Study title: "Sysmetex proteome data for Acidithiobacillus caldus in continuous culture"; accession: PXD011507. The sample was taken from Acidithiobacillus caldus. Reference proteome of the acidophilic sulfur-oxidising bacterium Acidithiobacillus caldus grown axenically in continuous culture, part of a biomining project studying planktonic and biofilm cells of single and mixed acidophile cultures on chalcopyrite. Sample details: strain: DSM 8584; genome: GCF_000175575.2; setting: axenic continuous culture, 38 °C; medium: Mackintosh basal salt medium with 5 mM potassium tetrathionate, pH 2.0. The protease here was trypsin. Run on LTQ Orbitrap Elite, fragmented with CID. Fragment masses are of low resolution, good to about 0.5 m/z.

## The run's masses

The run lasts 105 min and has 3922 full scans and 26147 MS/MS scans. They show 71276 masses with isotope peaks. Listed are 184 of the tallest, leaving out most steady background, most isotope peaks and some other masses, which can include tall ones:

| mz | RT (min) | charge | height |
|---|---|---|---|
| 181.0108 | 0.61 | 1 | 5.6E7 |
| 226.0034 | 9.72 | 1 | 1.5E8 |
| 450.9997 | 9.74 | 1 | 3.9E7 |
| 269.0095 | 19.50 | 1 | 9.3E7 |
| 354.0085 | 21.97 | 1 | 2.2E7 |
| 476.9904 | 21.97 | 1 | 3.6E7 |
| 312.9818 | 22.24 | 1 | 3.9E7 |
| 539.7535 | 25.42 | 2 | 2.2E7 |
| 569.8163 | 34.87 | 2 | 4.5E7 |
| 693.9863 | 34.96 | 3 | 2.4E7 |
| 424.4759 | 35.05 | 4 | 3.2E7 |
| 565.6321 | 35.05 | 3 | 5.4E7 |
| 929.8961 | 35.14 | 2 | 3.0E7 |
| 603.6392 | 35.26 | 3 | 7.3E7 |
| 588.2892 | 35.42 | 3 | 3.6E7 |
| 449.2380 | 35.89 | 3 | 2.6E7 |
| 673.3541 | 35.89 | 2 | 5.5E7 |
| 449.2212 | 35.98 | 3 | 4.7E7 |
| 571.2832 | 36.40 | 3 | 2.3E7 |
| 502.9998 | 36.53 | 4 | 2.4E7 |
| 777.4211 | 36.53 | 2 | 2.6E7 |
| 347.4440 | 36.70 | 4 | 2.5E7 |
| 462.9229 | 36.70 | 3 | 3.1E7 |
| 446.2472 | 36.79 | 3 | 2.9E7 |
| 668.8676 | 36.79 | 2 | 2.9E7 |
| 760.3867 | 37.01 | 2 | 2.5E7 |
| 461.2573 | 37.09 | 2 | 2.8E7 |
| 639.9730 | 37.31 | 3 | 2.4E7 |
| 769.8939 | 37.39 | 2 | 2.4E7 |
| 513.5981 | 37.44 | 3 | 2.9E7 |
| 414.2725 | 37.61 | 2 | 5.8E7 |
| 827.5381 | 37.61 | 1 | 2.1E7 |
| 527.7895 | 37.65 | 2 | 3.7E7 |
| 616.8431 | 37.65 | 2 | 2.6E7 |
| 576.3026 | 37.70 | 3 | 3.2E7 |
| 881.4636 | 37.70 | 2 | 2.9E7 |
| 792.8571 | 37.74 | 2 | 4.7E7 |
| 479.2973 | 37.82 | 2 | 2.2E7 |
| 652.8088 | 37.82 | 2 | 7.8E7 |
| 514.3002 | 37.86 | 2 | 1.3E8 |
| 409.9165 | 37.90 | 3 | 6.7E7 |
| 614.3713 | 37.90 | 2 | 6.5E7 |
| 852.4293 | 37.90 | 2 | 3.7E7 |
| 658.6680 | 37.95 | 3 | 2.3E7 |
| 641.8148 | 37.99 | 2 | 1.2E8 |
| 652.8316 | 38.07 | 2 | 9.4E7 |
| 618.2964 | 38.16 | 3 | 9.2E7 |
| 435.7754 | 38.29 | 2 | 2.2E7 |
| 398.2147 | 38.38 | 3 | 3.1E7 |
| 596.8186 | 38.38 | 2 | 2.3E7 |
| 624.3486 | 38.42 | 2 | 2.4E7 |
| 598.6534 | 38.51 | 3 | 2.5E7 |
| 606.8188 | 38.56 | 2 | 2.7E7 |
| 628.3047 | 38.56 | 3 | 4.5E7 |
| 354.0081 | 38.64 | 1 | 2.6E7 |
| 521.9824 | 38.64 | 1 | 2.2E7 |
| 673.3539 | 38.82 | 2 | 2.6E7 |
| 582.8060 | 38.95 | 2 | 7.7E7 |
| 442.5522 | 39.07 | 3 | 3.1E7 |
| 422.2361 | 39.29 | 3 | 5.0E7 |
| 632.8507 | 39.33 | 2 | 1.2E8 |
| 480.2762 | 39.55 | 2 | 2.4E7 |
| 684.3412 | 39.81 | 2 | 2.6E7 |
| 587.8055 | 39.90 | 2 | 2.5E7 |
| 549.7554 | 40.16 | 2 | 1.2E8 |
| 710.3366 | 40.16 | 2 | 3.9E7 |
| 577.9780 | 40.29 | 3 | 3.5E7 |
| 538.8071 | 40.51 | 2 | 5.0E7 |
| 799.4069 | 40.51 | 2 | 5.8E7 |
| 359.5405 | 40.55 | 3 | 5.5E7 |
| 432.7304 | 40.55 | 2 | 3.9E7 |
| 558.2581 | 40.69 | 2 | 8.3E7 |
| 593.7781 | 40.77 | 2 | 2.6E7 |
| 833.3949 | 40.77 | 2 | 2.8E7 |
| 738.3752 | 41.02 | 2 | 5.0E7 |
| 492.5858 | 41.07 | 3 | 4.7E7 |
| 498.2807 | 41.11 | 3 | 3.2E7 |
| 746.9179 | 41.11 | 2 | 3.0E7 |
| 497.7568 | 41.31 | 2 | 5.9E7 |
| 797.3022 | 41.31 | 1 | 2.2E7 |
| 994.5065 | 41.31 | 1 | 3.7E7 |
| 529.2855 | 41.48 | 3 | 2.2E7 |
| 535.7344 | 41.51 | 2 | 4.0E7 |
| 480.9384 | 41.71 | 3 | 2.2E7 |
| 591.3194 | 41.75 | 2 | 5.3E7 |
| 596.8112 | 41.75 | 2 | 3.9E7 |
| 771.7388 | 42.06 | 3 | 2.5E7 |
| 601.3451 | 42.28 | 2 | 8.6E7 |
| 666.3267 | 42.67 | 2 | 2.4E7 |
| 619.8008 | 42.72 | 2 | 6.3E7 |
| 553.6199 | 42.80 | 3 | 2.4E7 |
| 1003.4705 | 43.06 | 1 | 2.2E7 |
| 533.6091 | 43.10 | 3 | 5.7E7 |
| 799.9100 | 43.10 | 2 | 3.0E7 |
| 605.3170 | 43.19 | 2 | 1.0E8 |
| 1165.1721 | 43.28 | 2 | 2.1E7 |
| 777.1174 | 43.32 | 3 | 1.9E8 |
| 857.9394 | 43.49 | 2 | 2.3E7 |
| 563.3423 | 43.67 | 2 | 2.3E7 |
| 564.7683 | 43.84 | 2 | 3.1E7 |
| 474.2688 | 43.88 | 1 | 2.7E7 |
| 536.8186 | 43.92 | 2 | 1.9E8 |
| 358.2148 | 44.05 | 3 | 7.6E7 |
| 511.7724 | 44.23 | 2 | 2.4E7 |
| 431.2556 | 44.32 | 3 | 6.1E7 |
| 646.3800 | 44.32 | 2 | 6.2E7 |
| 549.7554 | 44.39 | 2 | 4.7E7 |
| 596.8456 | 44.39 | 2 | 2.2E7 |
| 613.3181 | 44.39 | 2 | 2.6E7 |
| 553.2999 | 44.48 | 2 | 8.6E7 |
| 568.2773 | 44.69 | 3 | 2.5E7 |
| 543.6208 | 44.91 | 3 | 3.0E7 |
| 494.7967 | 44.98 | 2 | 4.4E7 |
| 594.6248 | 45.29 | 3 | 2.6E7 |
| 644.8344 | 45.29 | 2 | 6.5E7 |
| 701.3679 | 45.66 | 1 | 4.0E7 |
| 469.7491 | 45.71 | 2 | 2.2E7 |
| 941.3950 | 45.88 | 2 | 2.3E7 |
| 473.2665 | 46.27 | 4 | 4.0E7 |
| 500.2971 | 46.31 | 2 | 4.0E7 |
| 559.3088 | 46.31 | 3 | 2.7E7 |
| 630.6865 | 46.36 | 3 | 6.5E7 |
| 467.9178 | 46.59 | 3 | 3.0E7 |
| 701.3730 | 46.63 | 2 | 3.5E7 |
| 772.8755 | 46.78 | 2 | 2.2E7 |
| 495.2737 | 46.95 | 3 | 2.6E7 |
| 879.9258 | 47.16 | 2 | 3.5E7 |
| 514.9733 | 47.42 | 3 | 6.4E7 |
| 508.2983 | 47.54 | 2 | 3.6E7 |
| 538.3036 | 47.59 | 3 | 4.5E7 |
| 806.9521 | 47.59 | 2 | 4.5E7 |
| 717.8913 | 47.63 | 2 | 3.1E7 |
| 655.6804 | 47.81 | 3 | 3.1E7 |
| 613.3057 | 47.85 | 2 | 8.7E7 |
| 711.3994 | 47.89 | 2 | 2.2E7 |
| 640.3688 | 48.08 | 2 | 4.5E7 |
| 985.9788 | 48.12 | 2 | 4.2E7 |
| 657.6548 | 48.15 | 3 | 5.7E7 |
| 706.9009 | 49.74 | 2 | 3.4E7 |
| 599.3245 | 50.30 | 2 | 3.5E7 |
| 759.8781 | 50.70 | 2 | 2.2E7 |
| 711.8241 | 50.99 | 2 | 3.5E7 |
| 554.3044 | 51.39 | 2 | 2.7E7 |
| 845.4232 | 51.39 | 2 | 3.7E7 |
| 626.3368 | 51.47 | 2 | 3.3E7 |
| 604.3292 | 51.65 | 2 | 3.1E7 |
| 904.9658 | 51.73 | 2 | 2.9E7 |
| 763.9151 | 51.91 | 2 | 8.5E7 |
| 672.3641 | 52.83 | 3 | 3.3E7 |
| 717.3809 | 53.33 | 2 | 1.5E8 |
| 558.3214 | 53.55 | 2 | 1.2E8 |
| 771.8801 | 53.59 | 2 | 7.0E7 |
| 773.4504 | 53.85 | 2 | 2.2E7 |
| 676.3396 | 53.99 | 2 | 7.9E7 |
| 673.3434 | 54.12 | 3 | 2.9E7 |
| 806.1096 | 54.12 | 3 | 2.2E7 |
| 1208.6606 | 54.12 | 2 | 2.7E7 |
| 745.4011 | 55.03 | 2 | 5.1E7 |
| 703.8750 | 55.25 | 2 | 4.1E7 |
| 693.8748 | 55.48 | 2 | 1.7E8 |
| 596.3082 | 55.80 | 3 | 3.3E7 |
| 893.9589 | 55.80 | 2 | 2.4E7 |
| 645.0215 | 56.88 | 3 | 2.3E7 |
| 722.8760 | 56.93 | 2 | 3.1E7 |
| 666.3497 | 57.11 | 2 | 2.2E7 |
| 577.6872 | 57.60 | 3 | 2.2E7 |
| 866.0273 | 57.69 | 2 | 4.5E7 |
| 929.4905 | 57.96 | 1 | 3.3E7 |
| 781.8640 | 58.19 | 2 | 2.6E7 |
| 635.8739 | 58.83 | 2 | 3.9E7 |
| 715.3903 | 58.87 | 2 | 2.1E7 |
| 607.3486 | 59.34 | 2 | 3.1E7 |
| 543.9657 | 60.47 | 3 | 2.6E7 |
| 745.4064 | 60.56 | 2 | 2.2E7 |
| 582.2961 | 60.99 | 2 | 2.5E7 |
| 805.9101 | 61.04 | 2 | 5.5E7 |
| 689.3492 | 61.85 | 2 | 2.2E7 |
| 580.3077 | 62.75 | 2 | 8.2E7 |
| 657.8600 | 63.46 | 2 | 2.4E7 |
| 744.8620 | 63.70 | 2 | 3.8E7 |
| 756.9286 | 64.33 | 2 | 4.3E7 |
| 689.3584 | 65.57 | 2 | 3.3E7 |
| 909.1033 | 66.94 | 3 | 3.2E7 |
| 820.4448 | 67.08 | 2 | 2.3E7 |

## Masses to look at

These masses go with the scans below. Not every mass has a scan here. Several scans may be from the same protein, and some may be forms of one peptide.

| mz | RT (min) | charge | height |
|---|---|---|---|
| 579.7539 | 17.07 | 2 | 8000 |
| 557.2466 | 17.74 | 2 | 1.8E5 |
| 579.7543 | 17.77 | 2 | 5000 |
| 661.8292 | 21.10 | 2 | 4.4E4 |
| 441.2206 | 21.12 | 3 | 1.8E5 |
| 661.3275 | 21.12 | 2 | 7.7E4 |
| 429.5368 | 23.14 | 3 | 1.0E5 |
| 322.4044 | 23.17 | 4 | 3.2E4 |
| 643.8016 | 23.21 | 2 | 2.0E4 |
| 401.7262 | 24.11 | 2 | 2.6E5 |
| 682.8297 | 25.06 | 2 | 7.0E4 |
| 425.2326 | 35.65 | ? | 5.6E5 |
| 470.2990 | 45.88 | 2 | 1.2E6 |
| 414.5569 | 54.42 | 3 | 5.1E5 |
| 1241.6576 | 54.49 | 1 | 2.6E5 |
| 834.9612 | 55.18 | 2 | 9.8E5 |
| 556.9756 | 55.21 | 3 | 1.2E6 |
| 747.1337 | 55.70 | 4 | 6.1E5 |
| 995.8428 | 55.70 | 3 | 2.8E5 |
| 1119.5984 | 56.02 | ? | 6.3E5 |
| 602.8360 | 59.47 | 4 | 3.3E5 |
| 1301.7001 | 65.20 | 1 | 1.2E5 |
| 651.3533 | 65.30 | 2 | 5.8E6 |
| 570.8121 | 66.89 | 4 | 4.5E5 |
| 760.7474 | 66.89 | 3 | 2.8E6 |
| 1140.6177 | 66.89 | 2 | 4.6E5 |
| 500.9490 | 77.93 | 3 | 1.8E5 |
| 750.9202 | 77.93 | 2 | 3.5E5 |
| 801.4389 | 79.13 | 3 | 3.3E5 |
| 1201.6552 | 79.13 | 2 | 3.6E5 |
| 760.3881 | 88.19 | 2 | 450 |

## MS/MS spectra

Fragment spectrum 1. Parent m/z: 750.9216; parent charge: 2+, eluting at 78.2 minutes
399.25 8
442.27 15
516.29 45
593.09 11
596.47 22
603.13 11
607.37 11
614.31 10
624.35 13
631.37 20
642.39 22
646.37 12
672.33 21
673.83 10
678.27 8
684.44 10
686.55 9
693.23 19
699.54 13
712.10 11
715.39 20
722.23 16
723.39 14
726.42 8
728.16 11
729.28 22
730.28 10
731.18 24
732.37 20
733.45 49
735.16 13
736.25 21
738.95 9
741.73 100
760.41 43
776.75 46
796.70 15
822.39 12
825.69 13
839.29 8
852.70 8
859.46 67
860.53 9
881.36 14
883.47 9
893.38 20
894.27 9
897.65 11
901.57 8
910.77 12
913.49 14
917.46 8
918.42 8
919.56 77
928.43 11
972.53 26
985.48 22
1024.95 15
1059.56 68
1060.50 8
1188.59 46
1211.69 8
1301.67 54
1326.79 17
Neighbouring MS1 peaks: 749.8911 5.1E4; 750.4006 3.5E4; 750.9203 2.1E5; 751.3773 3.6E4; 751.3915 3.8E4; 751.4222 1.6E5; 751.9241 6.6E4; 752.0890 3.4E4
Possible identities:
1. AKLESLVEDLIDR [0.99]
Source protein: Chaperone protein DnaK (dnaK, A0A1E7YMD0)
Peaks accounted for: y(4) (516.29) | y(5) (631.37) | y(6) (760.41) | y(7) (859.46) | y(8) (972.53) | y(9) (1059.56) | y(10) (1188.59) | y(11) (1301.67) | y(12)++ (715.39) | b(4) (442.27) | b(6) (642.39) | b(9) (985.48) | b(11) (1211.69) | b(12) (1326.79) | y(5)-NH3 (614.31) | b(6)-H2O (624.35) | precursor-H2O++ (741.73) | y(7) isotope (860.53) | y(9) isotope (1060.50)

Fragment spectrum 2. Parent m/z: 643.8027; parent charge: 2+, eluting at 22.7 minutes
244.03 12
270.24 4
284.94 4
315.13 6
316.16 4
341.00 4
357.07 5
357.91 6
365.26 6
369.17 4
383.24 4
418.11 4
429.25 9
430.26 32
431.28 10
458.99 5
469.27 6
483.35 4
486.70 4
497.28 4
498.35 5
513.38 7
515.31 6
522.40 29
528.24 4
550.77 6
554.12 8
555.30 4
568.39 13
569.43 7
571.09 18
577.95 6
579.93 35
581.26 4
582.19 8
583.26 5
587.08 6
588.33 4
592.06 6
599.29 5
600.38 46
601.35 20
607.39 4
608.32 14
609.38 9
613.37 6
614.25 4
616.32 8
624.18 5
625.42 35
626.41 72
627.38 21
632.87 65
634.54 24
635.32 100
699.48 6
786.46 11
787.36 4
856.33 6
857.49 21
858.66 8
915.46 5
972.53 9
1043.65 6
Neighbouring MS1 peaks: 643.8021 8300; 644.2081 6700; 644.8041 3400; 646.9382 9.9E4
Possible identities:
1. NEADASMHGARK [0.99]
Source protein: Chaperone protein DnaK (dnaK, A0A1E7YMD0)
Peaks accounted for: y(4) (431.28) | y(5) (568.39) | y(6) (699.48) | y(7) (786.46) | y(8) (857.49) | y(9) (972.53) | y(10) (1043.65) | y(10)++ (522.40) | b(2) (244.03) | b(3) (315.13) | b(4) (430.26) | b(6) (588.33) | b(8) (856.33) | b(5)-H2O (483.35) | y(5) isotope (569.43) | y(7) isotope (787.36) | y(8) isotope (858.66)

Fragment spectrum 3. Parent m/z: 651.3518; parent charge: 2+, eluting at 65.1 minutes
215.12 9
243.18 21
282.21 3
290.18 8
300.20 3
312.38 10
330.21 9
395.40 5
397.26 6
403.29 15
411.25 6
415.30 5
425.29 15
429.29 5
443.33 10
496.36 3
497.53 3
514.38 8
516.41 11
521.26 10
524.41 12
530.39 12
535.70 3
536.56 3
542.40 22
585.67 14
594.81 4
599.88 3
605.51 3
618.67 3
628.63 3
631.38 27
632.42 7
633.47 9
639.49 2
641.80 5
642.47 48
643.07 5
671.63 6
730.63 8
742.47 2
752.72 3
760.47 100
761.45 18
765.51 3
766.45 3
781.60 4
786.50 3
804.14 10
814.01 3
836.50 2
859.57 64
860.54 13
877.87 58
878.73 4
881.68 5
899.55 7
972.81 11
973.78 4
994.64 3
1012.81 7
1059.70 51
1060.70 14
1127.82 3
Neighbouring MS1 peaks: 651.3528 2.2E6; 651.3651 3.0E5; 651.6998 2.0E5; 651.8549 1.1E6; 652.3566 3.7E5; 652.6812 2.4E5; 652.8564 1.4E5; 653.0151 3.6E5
Compared with scan 1, the neutral mass is about 199.14 Da lighter. The peaks in common include that scan's y(4), y(5), y(6), y(7) and y(9). Shifted by that mass: that scan's b(4) to 243.18 (b(2) here), b(6) to 443.33 (b(4) here), b(9) to 786.50 (b(7) here).
Possible identities:
1. LESLVEDLIDR [0.99]
Source protein: Chaperone protein DnaK (dnaK, A0A1E7YMD0)
Peaks accounted for: y(2) (290.18) | y(3) (403.29) | y(4) (516.41) | y(5) (631.38) | y(6) (760.47) | y(7) (859.57) | y(9) (1059.70) | y(9)++ (530.39) | b(2) (243.18) | b(3) (330.21) | b(4) (443.33) | b(5) (542.40) | b(7) (786.50) | b(8) (899.55) | y(6)-H2O (742.47) | b(3)-H2O (312.38) | b(4)-H2O (425.29) | b(5)-H2O (524.41) | b(8)-H2O (881.68) | b(9)-H2O (994.64) | a(2) (215.12) | a(4) (415.30) | a(5) (514.38) | precursor-H2O++ (642.47) | y(5) isotope (632.42) | y(6) isotope (761.45) | y(7) isotope (860.54) | y(9) isotope (1060.70)

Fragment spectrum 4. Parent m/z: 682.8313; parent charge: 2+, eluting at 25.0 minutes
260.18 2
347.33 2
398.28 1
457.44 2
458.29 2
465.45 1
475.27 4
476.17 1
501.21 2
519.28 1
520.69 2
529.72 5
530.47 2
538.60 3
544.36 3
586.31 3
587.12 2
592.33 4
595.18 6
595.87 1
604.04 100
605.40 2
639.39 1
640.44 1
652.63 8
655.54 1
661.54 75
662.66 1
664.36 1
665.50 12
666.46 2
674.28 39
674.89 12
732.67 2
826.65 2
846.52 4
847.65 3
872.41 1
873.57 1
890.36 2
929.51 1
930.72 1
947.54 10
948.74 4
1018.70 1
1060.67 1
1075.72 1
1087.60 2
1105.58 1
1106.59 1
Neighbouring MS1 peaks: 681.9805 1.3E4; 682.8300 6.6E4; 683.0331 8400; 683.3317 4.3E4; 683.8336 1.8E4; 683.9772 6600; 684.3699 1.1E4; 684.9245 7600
Possible identities:
1. [Carbamyl]-DMQTNKEQSIK [0.85]
Source protein: Chaperone protein DnaK (dnaK, A0A1E7YMD0)
Peaks accounted for: y(4) (475.27) | y(7) (846.52) | y(8) (947.54) | y(10)++ (604.04) | b(7) (890.36) | y(5)-H2O (586.31) | b(4)-H2O (501.21) | precursor-H2O++ (674.28) | y(4) isotope (476.17) | y(7) isotope (847.65) | y(8) isotope (948.74)

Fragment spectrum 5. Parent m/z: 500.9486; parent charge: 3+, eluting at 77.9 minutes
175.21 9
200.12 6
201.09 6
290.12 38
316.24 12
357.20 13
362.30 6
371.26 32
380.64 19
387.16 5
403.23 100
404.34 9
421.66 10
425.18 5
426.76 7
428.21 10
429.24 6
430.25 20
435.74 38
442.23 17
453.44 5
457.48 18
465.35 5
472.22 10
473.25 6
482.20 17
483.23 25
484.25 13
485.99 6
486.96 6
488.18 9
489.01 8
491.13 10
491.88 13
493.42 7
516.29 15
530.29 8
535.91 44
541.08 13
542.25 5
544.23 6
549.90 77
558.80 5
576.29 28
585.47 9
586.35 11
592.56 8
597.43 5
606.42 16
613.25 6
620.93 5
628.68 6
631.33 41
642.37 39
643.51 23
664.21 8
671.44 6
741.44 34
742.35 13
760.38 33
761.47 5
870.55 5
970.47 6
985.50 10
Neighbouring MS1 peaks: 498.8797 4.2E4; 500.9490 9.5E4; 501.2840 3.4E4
Same neutral mass as scan 1, in a different charge state and at about the same time. The peaks in common include scan 1's b(4), b(6), b(9), y(4), y(5) and y(6).
Possible identities:
1. AKLESLVEDLIDR [0.99]
Source protein: Chaperone protein DnaK (dnaK, A0A1E7YMD0)
Peaks accounted for: y(1) (175.21) | y(2) (290.12) | y(3) (403.23) | y(4) (516.29) | y(5) (631.33) | y(5)++ (316.24) | y(6) (760.38) | y(6)++ (380.64) | y(7)++ (430.25) | y(8)++ (486.96) | y(9)++ (530.29) | b(2) (200.12) | b(4) (442.23) | b(6) (642.37) | b(7) (741.44) | b(7)++ (371.26) | b(8) (870.55) | b(8)++ (435.74) | b(9) (985.50) | b(9)++ (493.42) | b(10)++ (549.90) | b(11)++ (606.42) | y(5)-H2O (613.25) | b(4)-NH3 (425.18) | b(7)-H2O++ (362.30) | b(8)-H2O++ (426.76) | b(11)-H2O++ (597.43) | y(3) isotope (404.34) | b(7) isotope (742.35) | y(6) isotope (761.47)

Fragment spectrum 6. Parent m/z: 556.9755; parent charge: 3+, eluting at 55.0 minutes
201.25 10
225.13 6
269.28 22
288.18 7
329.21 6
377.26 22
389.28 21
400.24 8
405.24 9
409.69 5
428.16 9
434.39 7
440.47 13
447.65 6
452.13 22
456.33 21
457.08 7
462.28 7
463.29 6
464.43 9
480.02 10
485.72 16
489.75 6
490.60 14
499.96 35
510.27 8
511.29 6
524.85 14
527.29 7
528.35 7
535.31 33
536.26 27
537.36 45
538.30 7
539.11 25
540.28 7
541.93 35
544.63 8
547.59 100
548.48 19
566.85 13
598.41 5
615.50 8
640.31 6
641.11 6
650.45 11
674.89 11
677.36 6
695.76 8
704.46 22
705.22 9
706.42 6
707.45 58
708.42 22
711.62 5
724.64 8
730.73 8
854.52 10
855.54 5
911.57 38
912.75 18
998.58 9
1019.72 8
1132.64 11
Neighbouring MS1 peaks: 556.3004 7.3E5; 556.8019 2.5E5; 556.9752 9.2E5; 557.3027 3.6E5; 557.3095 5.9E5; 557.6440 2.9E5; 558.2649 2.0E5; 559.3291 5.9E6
Possible identities:
1. SLARFDLTDIPPAPR [0.99]
Source protein: Chaperone protein DnaK (dnaK, A0A1E7YMD0)
Peaks accounted for: y(4) (440.47) | y(5) (537.36) | y(5)++ (269.28) | y(6) (650.45) | y(10)++ (547.59) | b(2) (201.25) | b(4) (428.16) | b(5)++ (288.18) | b(9) (1019.72) | b(9)++ (510.27) | b(10) (1132.64) | b(10)++ (566.85) | b(11)++ (615.50) | y(9)++ or y(13)+++ (490.60) | y(5) isotope (538.30)

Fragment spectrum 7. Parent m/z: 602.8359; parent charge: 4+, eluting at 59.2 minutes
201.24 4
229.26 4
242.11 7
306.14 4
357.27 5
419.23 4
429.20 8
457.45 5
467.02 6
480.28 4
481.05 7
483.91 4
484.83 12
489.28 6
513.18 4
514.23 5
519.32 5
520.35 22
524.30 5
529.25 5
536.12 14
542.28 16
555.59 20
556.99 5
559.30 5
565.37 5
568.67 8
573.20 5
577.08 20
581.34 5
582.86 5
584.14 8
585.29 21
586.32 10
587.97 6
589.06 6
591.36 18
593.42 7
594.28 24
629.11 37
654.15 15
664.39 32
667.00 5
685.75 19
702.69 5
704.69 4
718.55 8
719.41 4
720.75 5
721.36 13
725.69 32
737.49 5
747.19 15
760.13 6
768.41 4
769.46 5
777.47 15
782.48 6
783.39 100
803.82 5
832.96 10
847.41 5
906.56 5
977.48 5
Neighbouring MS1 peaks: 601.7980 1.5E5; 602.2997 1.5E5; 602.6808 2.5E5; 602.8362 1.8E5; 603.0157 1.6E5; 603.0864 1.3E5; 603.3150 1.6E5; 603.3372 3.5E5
Possible identities:
1. KDVNPDEAVAIGAAVQGAVLSGAKK [0.90]
Source protein: Chaperone protein DnaK (dnaK, A0A1E7YMD0)
Peaks accounted for: y(14)++ (629.11) | y(15)++ (685.75) | y(16)++ (721.36) | b(9)++ (484.83) | b(10)++ (520.35) | b(11)++ (577.08) | b(15)++ (725.69) | y(6)-H2O (585.29) | y(13)-H2O++ (591.36) | a(4) (429.20) | y(6)-H2O isotope (586.32)

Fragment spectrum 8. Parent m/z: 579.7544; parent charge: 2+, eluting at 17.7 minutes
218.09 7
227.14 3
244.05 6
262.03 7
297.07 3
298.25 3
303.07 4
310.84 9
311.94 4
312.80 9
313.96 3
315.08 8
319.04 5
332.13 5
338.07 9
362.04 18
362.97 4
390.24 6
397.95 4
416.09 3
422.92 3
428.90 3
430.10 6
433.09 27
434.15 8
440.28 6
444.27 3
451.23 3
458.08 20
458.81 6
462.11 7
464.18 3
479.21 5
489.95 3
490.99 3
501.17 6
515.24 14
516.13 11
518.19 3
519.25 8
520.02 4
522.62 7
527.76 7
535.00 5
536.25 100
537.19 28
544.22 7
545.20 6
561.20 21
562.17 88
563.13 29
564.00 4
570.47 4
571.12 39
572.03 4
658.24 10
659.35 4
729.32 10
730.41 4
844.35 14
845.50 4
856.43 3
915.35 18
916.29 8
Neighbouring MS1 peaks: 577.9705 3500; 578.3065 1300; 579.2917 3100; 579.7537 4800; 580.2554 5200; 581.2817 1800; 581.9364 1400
Relative to scan 2, the neutral mass is about 128.10 Da lighter. The peaks in common include that scan's b(2), b(3), b(4) and b(8). Shifted by that mass: scan 2's y(4) to 303.07 (y(3) here), y(5) to 440.28 (y(4) here), y(7) to 658.24 (y(6) here), y(8) to 729.32 (y(7) here), y(9) to 844.35 (y(8) here).
Possible identities:
1. NEADASMHGAR [0.99]
Source protein: Chaperone protein DnaK (dnaK, A0A1E7YMD0)
Peaks accounted for: y(3) (303.07) | y(4) (440.28) | y(6) (658.24) | y(7) (729.32) | y(8) (844.35) | y(9) (915.35) | y(9)++ (458.08) | b(2) (244.05) | b(3) (315.08) | b(4) (430.10) | b(5) (501.17) | b(8) (856.43) | b(3)-H2O (297.07) | y(6) isotope (659.35) | y(7) isotope (730.41) | y(8) isotope (845.50) | y(9) isotope (916.29)

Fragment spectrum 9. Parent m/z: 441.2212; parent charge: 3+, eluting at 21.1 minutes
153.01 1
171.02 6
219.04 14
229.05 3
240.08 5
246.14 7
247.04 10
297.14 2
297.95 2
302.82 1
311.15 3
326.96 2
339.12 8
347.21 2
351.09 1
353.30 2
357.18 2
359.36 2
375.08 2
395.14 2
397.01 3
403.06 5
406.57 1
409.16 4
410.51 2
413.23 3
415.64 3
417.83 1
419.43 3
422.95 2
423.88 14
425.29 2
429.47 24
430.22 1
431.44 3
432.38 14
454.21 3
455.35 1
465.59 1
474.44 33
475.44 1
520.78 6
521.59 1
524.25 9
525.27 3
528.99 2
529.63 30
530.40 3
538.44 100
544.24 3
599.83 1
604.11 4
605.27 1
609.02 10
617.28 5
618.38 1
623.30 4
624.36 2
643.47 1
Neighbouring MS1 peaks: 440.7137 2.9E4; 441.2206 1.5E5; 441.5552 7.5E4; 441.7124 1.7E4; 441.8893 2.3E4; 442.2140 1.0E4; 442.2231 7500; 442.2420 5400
Possible identities:
1. DMQTNKEQSIK [0.98]
Source protein: Chaperone protein DnaK (dnaK, A0A1E7YMD0)
Peaks accounted for: y(7)++ (423.88) | y(8)++ (474.44) | y(9)++ (538.44) | b(2) (247.04) | b(3) (375.08) | a(2) (219.04) | y(9)-H2O++ or y(9)-NH3++ (529.63)

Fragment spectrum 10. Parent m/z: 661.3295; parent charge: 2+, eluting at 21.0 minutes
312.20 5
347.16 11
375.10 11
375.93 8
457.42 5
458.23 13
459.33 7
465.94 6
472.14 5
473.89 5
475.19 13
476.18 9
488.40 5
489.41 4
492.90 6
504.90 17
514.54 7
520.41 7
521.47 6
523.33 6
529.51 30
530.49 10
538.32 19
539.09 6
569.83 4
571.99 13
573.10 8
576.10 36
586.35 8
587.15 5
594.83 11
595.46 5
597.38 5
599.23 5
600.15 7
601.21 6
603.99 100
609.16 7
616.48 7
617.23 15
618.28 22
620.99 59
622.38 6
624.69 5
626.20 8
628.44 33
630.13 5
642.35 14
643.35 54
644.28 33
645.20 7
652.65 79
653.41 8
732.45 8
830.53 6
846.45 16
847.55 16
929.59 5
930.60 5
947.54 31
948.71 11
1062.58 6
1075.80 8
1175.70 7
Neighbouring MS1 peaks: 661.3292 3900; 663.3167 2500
Compared with scan 4, this peptide measures about 43.00 Da lighter. Shared peaks include scan 4's y(4), y(7), y(8) and y(10)++.
Possible identities:
1. DMQTNKEQSIK [0.99]
Source protein: Chaperone protein DnaK (dnaK, A0A1E7YMD0)
Peaks accounted for: y(4) (475.19) | y(6) (732.45) | y(7) (846.45) | y(8) (947.54) | y(9)++ (538.32) | y(10)++ (603.99) | b(3) (375.10) | b(4) (476.18) | y(5)-H2O (586.35) | y(10)-H2O++ (594.83) | y(3) or a(3) (347.16) | y(4)-NH3 or b(4)-H2O (458.23) | precursor-H2O++ (652.65) | y(8) isotope (948.71)

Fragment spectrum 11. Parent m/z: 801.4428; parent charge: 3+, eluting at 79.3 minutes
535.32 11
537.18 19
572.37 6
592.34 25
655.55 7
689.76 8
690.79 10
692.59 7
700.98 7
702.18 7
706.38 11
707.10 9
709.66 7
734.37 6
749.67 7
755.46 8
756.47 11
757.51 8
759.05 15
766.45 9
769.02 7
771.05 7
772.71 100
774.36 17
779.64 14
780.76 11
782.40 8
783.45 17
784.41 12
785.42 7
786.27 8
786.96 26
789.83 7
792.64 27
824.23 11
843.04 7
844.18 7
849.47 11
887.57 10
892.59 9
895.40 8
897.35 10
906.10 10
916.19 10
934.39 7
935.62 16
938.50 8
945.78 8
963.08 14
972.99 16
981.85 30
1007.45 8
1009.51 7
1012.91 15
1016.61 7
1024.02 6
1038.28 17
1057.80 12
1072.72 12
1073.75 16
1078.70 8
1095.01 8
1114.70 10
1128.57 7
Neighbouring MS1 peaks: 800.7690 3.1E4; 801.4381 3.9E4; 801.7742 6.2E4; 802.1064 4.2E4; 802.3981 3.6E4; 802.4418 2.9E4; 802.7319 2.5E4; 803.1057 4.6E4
Possible identities:
1. DVLLMDVTPLSLGIETLGGVMTK [0.90]
Source protein: Chaperone protein DnaK (dnaK, A0A1E7YMD0)
Peaks accounted for: y(5) (535.32) | y(6) (592.34) | y(9) (935.62) | y(18)++ (916.19) | y(19)++ (981.85) | y(20)++ (1038.28) | y(21)++ (1095.01) | b(5) (572.37) | b(8) (887.57) | b(17)++ (906.10) | b(19)++ (963.08) | b(20)++ (1012.91) | b(22)++ (1128.57) | b(16)++ or y(17)-H2O++ (849.47)

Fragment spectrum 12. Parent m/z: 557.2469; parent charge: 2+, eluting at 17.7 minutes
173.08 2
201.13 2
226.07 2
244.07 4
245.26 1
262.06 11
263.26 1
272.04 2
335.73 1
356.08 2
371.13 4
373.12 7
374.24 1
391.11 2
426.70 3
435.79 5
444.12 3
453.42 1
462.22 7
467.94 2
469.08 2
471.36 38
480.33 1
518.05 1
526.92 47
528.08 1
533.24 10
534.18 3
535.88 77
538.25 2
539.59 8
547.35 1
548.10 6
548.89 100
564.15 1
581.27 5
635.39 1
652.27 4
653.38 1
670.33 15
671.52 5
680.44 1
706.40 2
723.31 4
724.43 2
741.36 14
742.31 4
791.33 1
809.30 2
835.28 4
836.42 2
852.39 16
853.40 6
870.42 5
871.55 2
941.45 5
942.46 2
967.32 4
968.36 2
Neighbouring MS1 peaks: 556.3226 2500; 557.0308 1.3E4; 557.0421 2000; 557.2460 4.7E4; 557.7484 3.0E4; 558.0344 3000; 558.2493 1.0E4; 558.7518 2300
Possible identities:
1. [Carbamyl]-EAEAHAAEDK [0.85]
Source protein: Chaperone protein DnaK (dnaK, A0A1E7YMD0)
Peaks accounted for: y(2) (262.06) | y(3) (391.11) | y(4) (462.22) | y(5) (533.24) | y(6) (670.33) | y(7) (741.36) | y(7)++ (371.13) | y(8) (870.42) | y(8)++ (435.79) | y(9) (941.45) | y(9)++ (471.36) | b(1) (173.08) | b(2) (244.07) | b(3) (373.12) | b(5) (581.27) | b(8) (852.39) | b(9) (967.32) | b(8)-NH3 (835.28) | y(5) isotope (534.18) | y(6) isotope (671.52) | y(7) isotope (742.31) | b(8)-NH3 isotope (836.42) | y(8) isotope (871.55) | y(9) isotope (942.46) | b(9) isotope (968.36)

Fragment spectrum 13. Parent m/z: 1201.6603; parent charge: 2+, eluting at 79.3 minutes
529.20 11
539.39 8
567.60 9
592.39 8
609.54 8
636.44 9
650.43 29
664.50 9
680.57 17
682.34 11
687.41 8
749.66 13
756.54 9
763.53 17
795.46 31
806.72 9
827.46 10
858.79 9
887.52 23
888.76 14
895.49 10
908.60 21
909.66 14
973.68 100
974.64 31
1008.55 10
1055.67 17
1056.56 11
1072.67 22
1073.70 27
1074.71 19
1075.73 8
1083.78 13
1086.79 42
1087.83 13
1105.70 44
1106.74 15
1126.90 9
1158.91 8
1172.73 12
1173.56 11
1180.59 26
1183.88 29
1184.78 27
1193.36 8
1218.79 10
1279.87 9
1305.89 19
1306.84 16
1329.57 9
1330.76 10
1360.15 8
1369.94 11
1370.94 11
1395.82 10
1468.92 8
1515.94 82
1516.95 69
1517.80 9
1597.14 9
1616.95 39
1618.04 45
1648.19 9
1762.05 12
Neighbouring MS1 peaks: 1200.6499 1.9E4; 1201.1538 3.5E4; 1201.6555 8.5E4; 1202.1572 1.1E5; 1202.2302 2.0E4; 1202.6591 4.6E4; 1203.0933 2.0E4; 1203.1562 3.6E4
Possible identities:
1. DVLLMDVTPLSLGIETLGGVMTK [0.90]
Source protein: Chaperone protein DnaK (dnaK, A0A1E7YMD0)
Peaks accounted for: y(6) (592.39) | y(11) (1105.70) | y(12) (1218.79) | y(13) (1305.89) | y(15) (1515.94) | y(16) (1616.95) | y(17)++ (858.79) | b(6) (687.41) | b(8) (887.52) | b(12)-H2O (1279.87) | y(11) isotope (1106.74) | y(13) isotope (1306.84) | y(15) isotope (1516.95) | y(16) isotope (1618.04)

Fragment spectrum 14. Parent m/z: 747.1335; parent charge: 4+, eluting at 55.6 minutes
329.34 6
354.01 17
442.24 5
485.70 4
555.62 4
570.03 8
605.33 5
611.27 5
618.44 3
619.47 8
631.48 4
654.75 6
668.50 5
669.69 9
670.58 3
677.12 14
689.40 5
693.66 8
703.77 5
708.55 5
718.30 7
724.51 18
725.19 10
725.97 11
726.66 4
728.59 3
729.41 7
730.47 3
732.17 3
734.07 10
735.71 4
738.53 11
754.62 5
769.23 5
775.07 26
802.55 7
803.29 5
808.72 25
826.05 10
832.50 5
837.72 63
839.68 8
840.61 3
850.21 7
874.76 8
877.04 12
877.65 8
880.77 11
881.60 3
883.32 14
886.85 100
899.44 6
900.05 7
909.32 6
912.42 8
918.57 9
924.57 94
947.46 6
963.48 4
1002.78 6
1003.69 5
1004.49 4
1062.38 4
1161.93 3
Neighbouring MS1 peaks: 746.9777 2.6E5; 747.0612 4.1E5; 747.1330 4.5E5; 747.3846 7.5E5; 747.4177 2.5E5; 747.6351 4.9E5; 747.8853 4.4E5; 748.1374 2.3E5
Possible identities:
1. SQIFSTAEDNQSAVTVHVLQGERELAR [0.99]
Source protein: Chaperone protein DnaK (dnaK, A0A1E7YMD0)
Peaks accounted for: y(13)++ (754.62) | y(15)++ (839.68) | y(16)++ (883.32) | y(21)+++ (775.07) | y(22)+++ (808.72) | y(23)+++ (837.72) | y(24)+++ (886.85) | y(25)+++ (924.57) | b(3) (329.34) | b(7)-NH3 (718.30)

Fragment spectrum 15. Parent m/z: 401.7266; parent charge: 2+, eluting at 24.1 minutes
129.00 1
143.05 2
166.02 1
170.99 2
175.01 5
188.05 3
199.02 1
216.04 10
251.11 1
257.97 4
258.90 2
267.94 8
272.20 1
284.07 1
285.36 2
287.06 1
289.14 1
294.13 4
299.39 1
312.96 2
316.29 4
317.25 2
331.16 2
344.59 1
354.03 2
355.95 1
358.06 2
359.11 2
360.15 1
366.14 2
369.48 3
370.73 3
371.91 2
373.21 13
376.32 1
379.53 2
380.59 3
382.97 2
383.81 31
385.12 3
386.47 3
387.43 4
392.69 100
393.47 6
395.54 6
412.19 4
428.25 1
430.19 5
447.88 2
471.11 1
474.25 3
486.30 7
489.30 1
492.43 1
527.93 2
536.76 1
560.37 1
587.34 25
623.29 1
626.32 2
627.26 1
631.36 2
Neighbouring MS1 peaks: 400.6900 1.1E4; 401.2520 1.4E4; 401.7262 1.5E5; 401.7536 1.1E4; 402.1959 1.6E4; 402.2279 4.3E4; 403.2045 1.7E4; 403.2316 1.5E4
Possible identities:
1. NTTIPTR [0.70]
Source protein: Chaperone protein DnaK (dnaK, A0A1E7YMD0), if the peptide is right
Peaks accounted for: y(1) (175.01) | y(3) (373.21) | y(4) (486.30) | y(5) (587.34) | y(5)++ (294.13) | b(2) (216.04) | b(4) (430.19) | b(4)-H2O (412.19) | a(2) (188.05) | precursor-H2O++ (392.69)

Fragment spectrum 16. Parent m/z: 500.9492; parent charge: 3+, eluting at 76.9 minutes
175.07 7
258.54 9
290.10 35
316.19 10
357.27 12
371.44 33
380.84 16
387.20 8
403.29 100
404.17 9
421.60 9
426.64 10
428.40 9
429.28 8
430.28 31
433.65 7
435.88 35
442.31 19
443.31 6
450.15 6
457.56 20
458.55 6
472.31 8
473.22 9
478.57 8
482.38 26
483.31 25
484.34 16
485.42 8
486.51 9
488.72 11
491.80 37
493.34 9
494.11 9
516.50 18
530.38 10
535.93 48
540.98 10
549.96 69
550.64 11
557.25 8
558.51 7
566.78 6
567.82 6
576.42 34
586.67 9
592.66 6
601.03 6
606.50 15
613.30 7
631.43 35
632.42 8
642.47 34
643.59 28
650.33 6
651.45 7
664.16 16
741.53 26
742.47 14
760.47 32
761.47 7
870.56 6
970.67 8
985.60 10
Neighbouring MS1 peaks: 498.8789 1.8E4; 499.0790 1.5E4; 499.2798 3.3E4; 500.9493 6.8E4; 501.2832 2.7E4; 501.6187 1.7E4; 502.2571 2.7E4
Same precursor as scan 5. The peaks in common include scan 5's y(2), y(3), y(4), y(5), y(6), y(6)++, y(7)++ and y(9)++.
Possible identities:
1. AKLESLVEDLIDR [0.99]
Source protein: Chaperone protein DnaK (dnaK, A0A1E7YMD0)
Peaks accounted for: y(1) (175.07) | y(2) (290.10) | y(3) (403.29) | y(4) (516.50) | y(5) (631.43) | y(6) (760.47) | y(6)++ (380.84) | y(7)++ (430.28) | y(9)++ (530.38) | y(11)++ (651.45) | b(4) (442.31) | b(6) (642.47) | b(7) (741.53) | b(7)++ (371.44) | b(8) (870.56) | b(8)++ (435.88) | b(9) (985.60) | b(9)++ (493.34) | b(10)++ (549.96) | b(11)++ (606.50) | b(12)++ (664.16) | y(5)-H2O (613.30) | b(10)-H2O++ (540.98) | y(3) isotope (404.17) | b(4) isotope (443.31) | y(5) isotope (632.42) | b(7) isotope (742.47) | y(6) isotope (761.47)

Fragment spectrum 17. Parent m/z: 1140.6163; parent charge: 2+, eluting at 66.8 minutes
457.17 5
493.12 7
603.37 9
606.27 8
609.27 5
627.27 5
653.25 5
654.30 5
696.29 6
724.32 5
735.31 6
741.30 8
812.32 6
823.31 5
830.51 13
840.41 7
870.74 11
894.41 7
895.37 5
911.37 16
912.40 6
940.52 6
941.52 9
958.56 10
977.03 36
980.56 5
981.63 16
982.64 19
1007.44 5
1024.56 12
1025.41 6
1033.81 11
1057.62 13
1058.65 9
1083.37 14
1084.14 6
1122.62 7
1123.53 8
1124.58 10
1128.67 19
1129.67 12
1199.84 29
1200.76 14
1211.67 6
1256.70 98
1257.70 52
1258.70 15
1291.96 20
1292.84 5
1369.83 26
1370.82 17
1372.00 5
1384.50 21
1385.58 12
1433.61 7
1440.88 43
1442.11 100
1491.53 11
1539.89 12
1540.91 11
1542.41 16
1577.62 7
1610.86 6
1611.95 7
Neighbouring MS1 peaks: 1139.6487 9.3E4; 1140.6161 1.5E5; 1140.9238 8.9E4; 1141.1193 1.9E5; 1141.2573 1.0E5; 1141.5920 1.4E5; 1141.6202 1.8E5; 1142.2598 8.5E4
Possible identities:
1. DVNPDEAVAIGAAVQGAVLSGAKK [0.99]
Source protein: Chaperone protein DnaK (dnaK, A0A1E7YMD0)
Peaks accounted for: y(6) (603.37) | y(9) (830.51) | y(10) (958.56) | y(11) (1057.62) | y(12) (1128.67) | y(13) (1199.84) | y(14) (1256.70) | y(15) (1369.83) | y(16) (1440.88) | y(17) (1539.89) | y(18) (1610.86) | y(19)++ (870.74) | y(21)++ (977.03) | y(22)++ (1033.81) | y(23)++ (1083.37) | b(7) (741.30) | b(8) (840.41) | b(9) (911.37) | b(10) (1024.56) | y(10)-H2O (940.52) | y(10)-NH3 (941.52) | b(6)-NH3 (653.25) | b(7)-NH3 (724.32) | b(8)-NH3 (823.31) | b(9)-NH3 (894.41) | b(10)-NH3 (1007.44) | b(15)-NH3 (1433.61) | a(8) (812.32) | a(12) (1124.58) | b(9) isotope (912.40) | b(10) isotope (1025.41) | y(11) isotope (1058.65) | y(12) isotope (1129.67) | y(13) isotope (1200.76) | y(14) isotope (1257.70) | y(15) isotope (1370.82) | y(17) isotope (1540.91) | y(18) isotope (1611.95)

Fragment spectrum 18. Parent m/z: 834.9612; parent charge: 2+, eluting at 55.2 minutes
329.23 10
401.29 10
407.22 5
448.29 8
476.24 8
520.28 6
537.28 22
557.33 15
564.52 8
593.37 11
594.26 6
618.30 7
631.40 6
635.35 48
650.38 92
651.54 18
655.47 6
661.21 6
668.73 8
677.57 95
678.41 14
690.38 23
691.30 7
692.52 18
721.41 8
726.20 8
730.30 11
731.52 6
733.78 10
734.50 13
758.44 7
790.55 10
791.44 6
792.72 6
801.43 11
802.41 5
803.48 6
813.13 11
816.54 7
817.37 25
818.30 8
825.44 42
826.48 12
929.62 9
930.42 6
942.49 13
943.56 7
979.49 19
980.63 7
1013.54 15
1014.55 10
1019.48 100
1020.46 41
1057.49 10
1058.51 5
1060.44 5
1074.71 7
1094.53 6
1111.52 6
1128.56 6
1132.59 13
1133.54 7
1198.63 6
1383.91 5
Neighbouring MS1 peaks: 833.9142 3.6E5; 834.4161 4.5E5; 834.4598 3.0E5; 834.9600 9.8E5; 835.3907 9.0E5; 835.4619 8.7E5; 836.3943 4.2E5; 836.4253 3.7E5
The same neutral mass as scan 6, at another charge and at about the same time. Shared peaks include that scan's b(9), b(10), y(5) and y(6).
Possible identities:
1. SLARFDLTDIPPAPR [0.99]
Source protein: Chaperone protein DnaK (dnaK, A0A1E7YMD0)
Peaks accounted for: y(5) (537.28) | y(6) (650.38) | y(9) (979.49) | y(10) (1094.53) | b(6) (690.38) | b(7) (803.48) | b(9) (1019.48) | b(10) (1132.59) | y(5)-NH3 (520.28) | b(5)-H2O (557.33) | y(6) isotope (651.54) | b(6) isotope (691.30) | y(9) isotope (980.63) | b(9) isotope (1020.46) | b(10) isotope (1133.54)

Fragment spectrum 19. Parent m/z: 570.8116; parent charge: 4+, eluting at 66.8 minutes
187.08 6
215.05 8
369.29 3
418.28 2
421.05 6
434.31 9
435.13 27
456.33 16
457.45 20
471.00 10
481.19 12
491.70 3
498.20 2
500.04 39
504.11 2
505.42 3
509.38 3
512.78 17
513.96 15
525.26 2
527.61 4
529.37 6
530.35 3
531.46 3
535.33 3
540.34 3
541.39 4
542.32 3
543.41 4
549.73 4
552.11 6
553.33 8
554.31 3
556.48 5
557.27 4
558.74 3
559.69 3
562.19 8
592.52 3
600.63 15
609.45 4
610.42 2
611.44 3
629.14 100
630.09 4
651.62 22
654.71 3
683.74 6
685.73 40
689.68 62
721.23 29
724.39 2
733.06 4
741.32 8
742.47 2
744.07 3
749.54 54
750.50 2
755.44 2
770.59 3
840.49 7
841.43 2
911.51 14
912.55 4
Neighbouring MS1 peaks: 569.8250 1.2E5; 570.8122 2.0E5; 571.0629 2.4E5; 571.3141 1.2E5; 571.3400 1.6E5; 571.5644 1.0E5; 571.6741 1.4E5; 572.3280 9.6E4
Same neutral mass as scan 17, in a different charge state and at about the same time. Recurring here: that scan's b(7), b(8) and b(9).
Possible identities:
1. DVNPDEAVAIGAAVQGAVLSGAKK [0.90]
Source protein: Chaperone protein DnaK (dnaK, A0A1E7YMD0)
Peaks accounted for: y(13)++ (600.63) | y(14)++ (629.14) | y(15)++ (685.73) | y(15)+++ (457.45) | y(16)++ (721.23) | y(16)+++ (481.19) | y(17)++ (770.59) | y(21)+++ (651.62) | y(22)+++ (689.68) | b(2) (215.05) | b(7) (741.32) | b(8) (840.49) | b(9) (911.51) | b(9)++ (456.33) | b(10)++ (512.78) | b(7) isotope (742.47) | b(8) isotope (841.43) | b(9) isotope (912.55)

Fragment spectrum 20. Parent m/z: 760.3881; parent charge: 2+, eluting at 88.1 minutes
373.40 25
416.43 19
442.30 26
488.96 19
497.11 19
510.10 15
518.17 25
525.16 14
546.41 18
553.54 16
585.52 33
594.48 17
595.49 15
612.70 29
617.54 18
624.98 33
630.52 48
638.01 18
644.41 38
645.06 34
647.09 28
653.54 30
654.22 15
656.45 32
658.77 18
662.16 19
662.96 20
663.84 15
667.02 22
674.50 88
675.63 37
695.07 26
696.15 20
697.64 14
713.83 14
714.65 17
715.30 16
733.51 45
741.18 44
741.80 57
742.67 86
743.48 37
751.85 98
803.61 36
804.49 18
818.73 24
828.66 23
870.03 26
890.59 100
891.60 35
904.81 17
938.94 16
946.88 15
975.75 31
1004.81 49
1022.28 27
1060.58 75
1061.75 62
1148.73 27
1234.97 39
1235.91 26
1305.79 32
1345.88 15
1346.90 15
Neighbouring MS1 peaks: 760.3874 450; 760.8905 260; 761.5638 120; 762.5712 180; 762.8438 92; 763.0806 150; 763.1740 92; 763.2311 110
Possible identities:
1. ITASSGLSEEEIQR [0.99]
Source protein: Chaperone protein DnaK (dnaK, A0A1E7YMD0)
Peaks accounted for: y(3) (416.43) | y(5) (674.50) | y(6) (803.61) | y(7) (890.59) | y(9) (1060.58) | y(12) (1305.79) | y(12)++ (653.54) | b(4) (373.40) | b(7) (630.52) | b(10) (975.75) | b(13) (1345.88) | b(5)-H2O (442.30) | b(9)-H2O (828.66) | precursor-H2O++ (751.85) | y(5) isotope (675.63) | y(6) isotope (804.49) | y(7) isotope (891.60) | y(9) isotope (1061.75) | b(13) isotope (1346.90)

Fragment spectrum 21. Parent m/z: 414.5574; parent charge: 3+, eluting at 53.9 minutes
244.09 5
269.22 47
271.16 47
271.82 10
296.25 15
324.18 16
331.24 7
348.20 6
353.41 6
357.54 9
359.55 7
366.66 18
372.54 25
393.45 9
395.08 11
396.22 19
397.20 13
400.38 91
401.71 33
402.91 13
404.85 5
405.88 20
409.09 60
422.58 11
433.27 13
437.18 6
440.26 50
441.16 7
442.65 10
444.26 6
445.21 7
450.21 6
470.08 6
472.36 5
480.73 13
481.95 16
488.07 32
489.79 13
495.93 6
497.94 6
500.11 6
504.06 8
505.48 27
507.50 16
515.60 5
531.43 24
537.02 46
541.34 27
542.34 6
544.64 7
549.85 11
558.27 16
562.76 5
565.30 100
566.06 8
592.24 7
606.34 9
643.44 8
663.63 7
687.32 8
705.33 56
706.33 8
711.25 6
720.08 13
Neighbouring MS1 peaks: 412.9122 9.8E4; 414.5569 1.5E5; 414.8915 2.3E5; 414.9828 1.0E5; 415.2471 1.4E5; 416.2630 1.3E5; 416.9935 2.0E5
Against scan 6, the neutral mass is about 427.25 Da lighter. Recurring here: that scan's y(4) and y(5)++. Moved by the same mass, divided by the ion's charge: that scan's b(9) to 592.24 (b(5) here), b(10) to 705.33 (b(6) here), b(11)++ to 401.71 (b(7)++ here).
Possible identities:
1. FDLTDIPPAPR [0.99]
Source protein: Chaperone protein DnaK (dnaK, A0A1E7YMD0)
Peaks accounted for: y(4) (440.26) | y(5)++ (269.22) | b(5) (592.24) | b(6) (705.33) | b(7)++ (401.71) | b(8)++ (450.21) | a(3) (348.20) | y(4) isotope (441.16) | b(6) isotope (706.33)

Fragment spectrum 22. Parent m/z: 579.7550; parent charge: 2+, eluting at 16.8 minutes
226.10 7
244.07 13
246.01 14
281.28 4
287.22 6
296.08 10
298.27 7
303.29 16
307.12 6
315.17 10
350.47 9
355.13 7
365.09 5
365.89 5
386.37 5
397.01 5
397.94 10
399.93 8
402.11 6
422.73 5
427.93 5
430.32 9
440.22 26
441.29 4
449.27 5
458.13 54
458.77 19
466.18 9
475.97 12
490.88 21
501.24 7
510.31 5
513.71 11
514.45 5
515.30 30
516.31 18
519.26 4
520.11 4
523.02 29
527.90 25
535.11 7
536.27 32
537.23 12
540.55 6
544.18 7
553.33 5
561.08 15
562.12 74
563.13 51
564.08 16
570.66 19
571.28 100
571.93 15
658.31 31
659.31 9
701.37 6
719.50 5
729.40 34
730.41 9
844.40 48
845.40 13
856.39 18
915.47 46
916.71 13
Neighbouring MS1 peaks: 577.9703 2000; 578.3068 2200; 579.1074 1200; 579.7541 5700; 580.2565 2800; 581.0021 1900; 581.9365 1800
The same precursor as scan 8. The peaks in common include that scan's b(8), y(3), y(4), y(6), y(7), y(8), y(9) and y(9)++.
Possible identities:
1. NEADASMHGAR [0.99]
Source protein: Chaperone protein DnaK (dnaK, A0A1E7YMD0)
Peaks accounted for: y(3) (303.29) | y(4) (440.22) | y(5) (571.28) | y(6) (658.31) | y(7) (729.40) | y(8) (844.40) | y(8)++ (422.73) | y(9) (915.47) | y(9)++ (458.13) | y(10)++ (523.02) | b(2) (244.07) | b(3) (315.17) | b(4) (430.32) | b(5) (501.24) | b(8) (856.39) | y(5)-H2O (553.33) | b(2)-H2O (226.10) | b(7)-H2O (701.37) | a(3) (287.22) | a(4) (402.11) | precursor-H2O++ (570.66) | y(4) isotope (441.29) | y(6) isotope (659.31) | y(7) isotope (730.41) | y(8) isotope (845.40)

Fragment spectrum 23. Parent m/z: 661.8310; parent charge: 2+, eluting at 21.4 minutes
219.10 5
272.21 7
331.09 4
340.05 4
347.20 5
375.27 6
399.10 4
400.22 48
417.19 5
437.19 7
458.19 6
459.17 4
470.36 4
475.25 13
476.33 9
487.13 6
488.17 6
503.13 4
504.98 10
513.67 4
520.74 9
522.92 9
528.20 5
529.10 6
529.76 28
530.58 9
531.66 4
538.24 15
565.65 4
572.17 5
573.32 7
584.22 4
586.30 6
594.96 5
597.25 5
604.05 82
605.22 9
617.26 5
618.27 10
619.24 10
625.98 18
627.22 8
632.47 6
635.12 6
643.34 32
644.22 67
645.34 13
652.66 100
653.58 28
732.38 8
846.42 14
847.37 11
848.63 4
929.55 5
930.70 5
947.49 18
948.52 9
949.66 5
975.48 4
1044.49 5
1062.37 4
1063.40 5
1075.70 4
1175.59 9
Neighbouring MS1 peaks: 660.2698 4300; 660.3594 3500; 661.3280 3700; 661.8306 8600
Possible identities:
1. DMQTNKEQSIK as its M+1 isotope [0.99]
Source protein: Chaperone protein DnaK (dnaK, A0A1E7YMD0)
Peaks accounted for: y(4) (475.25) | y(6) (732.38) | y(7) (846.42) | y(8) (947.49) | y(9)++ (538.24) | y(10)++ (604.05) | b(7) (847.37) | b(8) (975.48) | b(9) (1062.37) | b(10) (1175.59) | y(5)-H2O (586.30) | y(8)-H2O (929.55) | b(5)-H2O (572.17) | b(9)-H2O (1044.49) | a(2) (219.10) | precursor-H2O++ (652.66) | y(8) isotope (948.52)

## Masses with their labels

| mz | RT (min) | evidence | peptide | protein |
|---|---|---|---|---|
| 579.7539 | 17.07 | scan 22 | NEADASMHGAR | dnaK |
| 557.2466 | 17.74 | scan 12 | [Carbamyl]-EAEAHAAEDK | dnaK |
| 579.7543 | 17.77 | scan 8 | NEADASMHGAR | dnaK |
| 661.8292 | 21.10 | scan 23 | DMQTNKEQSIK as its M+1 isotope | dnaK |
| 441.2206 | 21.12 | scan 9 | DMQTNKEQSIK | dnaK |
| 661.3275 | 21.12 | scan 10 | DMQTNKEQSIK | dnaK |
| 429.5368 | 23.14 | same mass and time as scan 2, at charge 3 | NEADASMHGARK | dnaK |
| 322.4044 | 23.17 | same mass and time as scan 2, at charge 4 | NEADASMHGARK | dnaK |
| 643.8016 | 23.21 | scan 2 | NEADASMHGARK | dnaK |
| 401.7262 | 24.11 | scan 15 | NTTIPTR (uncertain) | dnaK, if the peptide is right |
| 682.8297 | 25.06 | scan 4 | [Carbamyl]-DMQTNKEQSIK | dnaK |
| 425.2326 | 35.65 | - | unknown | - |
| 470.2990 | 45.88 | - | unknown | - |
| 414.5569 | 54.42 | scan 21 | FDLTDIPPAPR | dnaK |
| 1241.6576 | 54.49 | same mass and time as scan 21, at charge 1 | FDLTDIPPAPR | dnaK |
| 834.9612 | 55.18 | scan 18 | SLARFDLTDIPPAPR | dnaK |
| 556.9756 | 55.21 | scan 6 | SLARFDLTDIPPAPR | dnaK |
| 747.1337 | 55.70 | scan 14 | SQIFSTAEDNQSAVTVHVLQGERELAR | dnaK |
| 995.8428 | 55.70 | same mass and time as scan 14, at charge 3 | SQIFSTAEDNQSAVTVHVLQGERELAR | dnaK |
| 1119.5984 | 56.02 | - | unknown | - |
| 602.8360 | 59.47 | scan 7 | KDVNPDEAVAIGAAVQGAVLSGAKK | dnaK |
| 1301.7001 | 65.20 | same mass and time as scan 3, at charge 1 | LESLVEDLIDR | dnaK |
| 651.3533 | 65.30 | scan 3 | LESLVEDLIDR | dnaK |
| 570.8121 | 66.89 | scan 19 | DVNPDEAVAIGAAVQGAVLSGAKK | dnaK |
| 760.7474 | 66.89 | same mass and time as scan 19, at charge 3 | DVNPDEAVAIGAAVQGAVLSGAKK | dnaK |
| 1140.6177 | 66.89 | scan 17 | DVNPDEAVAIGAAVQGAVLSGAKK | dnaK |
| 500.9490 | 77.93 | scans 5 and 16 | AKLESLVEDLIDR | dnaK |
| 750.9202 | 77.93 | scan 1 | AKLESLVEDLIDR | dnaK |
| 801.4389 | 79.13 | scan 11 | DVLLMDVTPLSLGIETLGGVMTK | dnaK |
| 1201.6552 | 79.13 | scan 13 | DVLLMDVTPLSLGIETLGGVMTK | dnaK |
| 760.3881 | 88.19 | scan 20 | ITASSGLSEEEIQR | dnaK |

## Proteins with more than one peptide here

- Scans 1, 2, 3, 4, 5, 6, 7, 8, 9, 10, 11, 12, 13, 14, 16, 17, 18, 19, 20, 21, 22 and 23: 13 peptides of Chaperone protein DnaK (dnaK, A0A1E7YMD0). These scans cover residues 303-315, 363-410, 423-449, 453-467, 490-514, 518-527 and 537-548 of its 637 residues. Scan 15 may belong here too.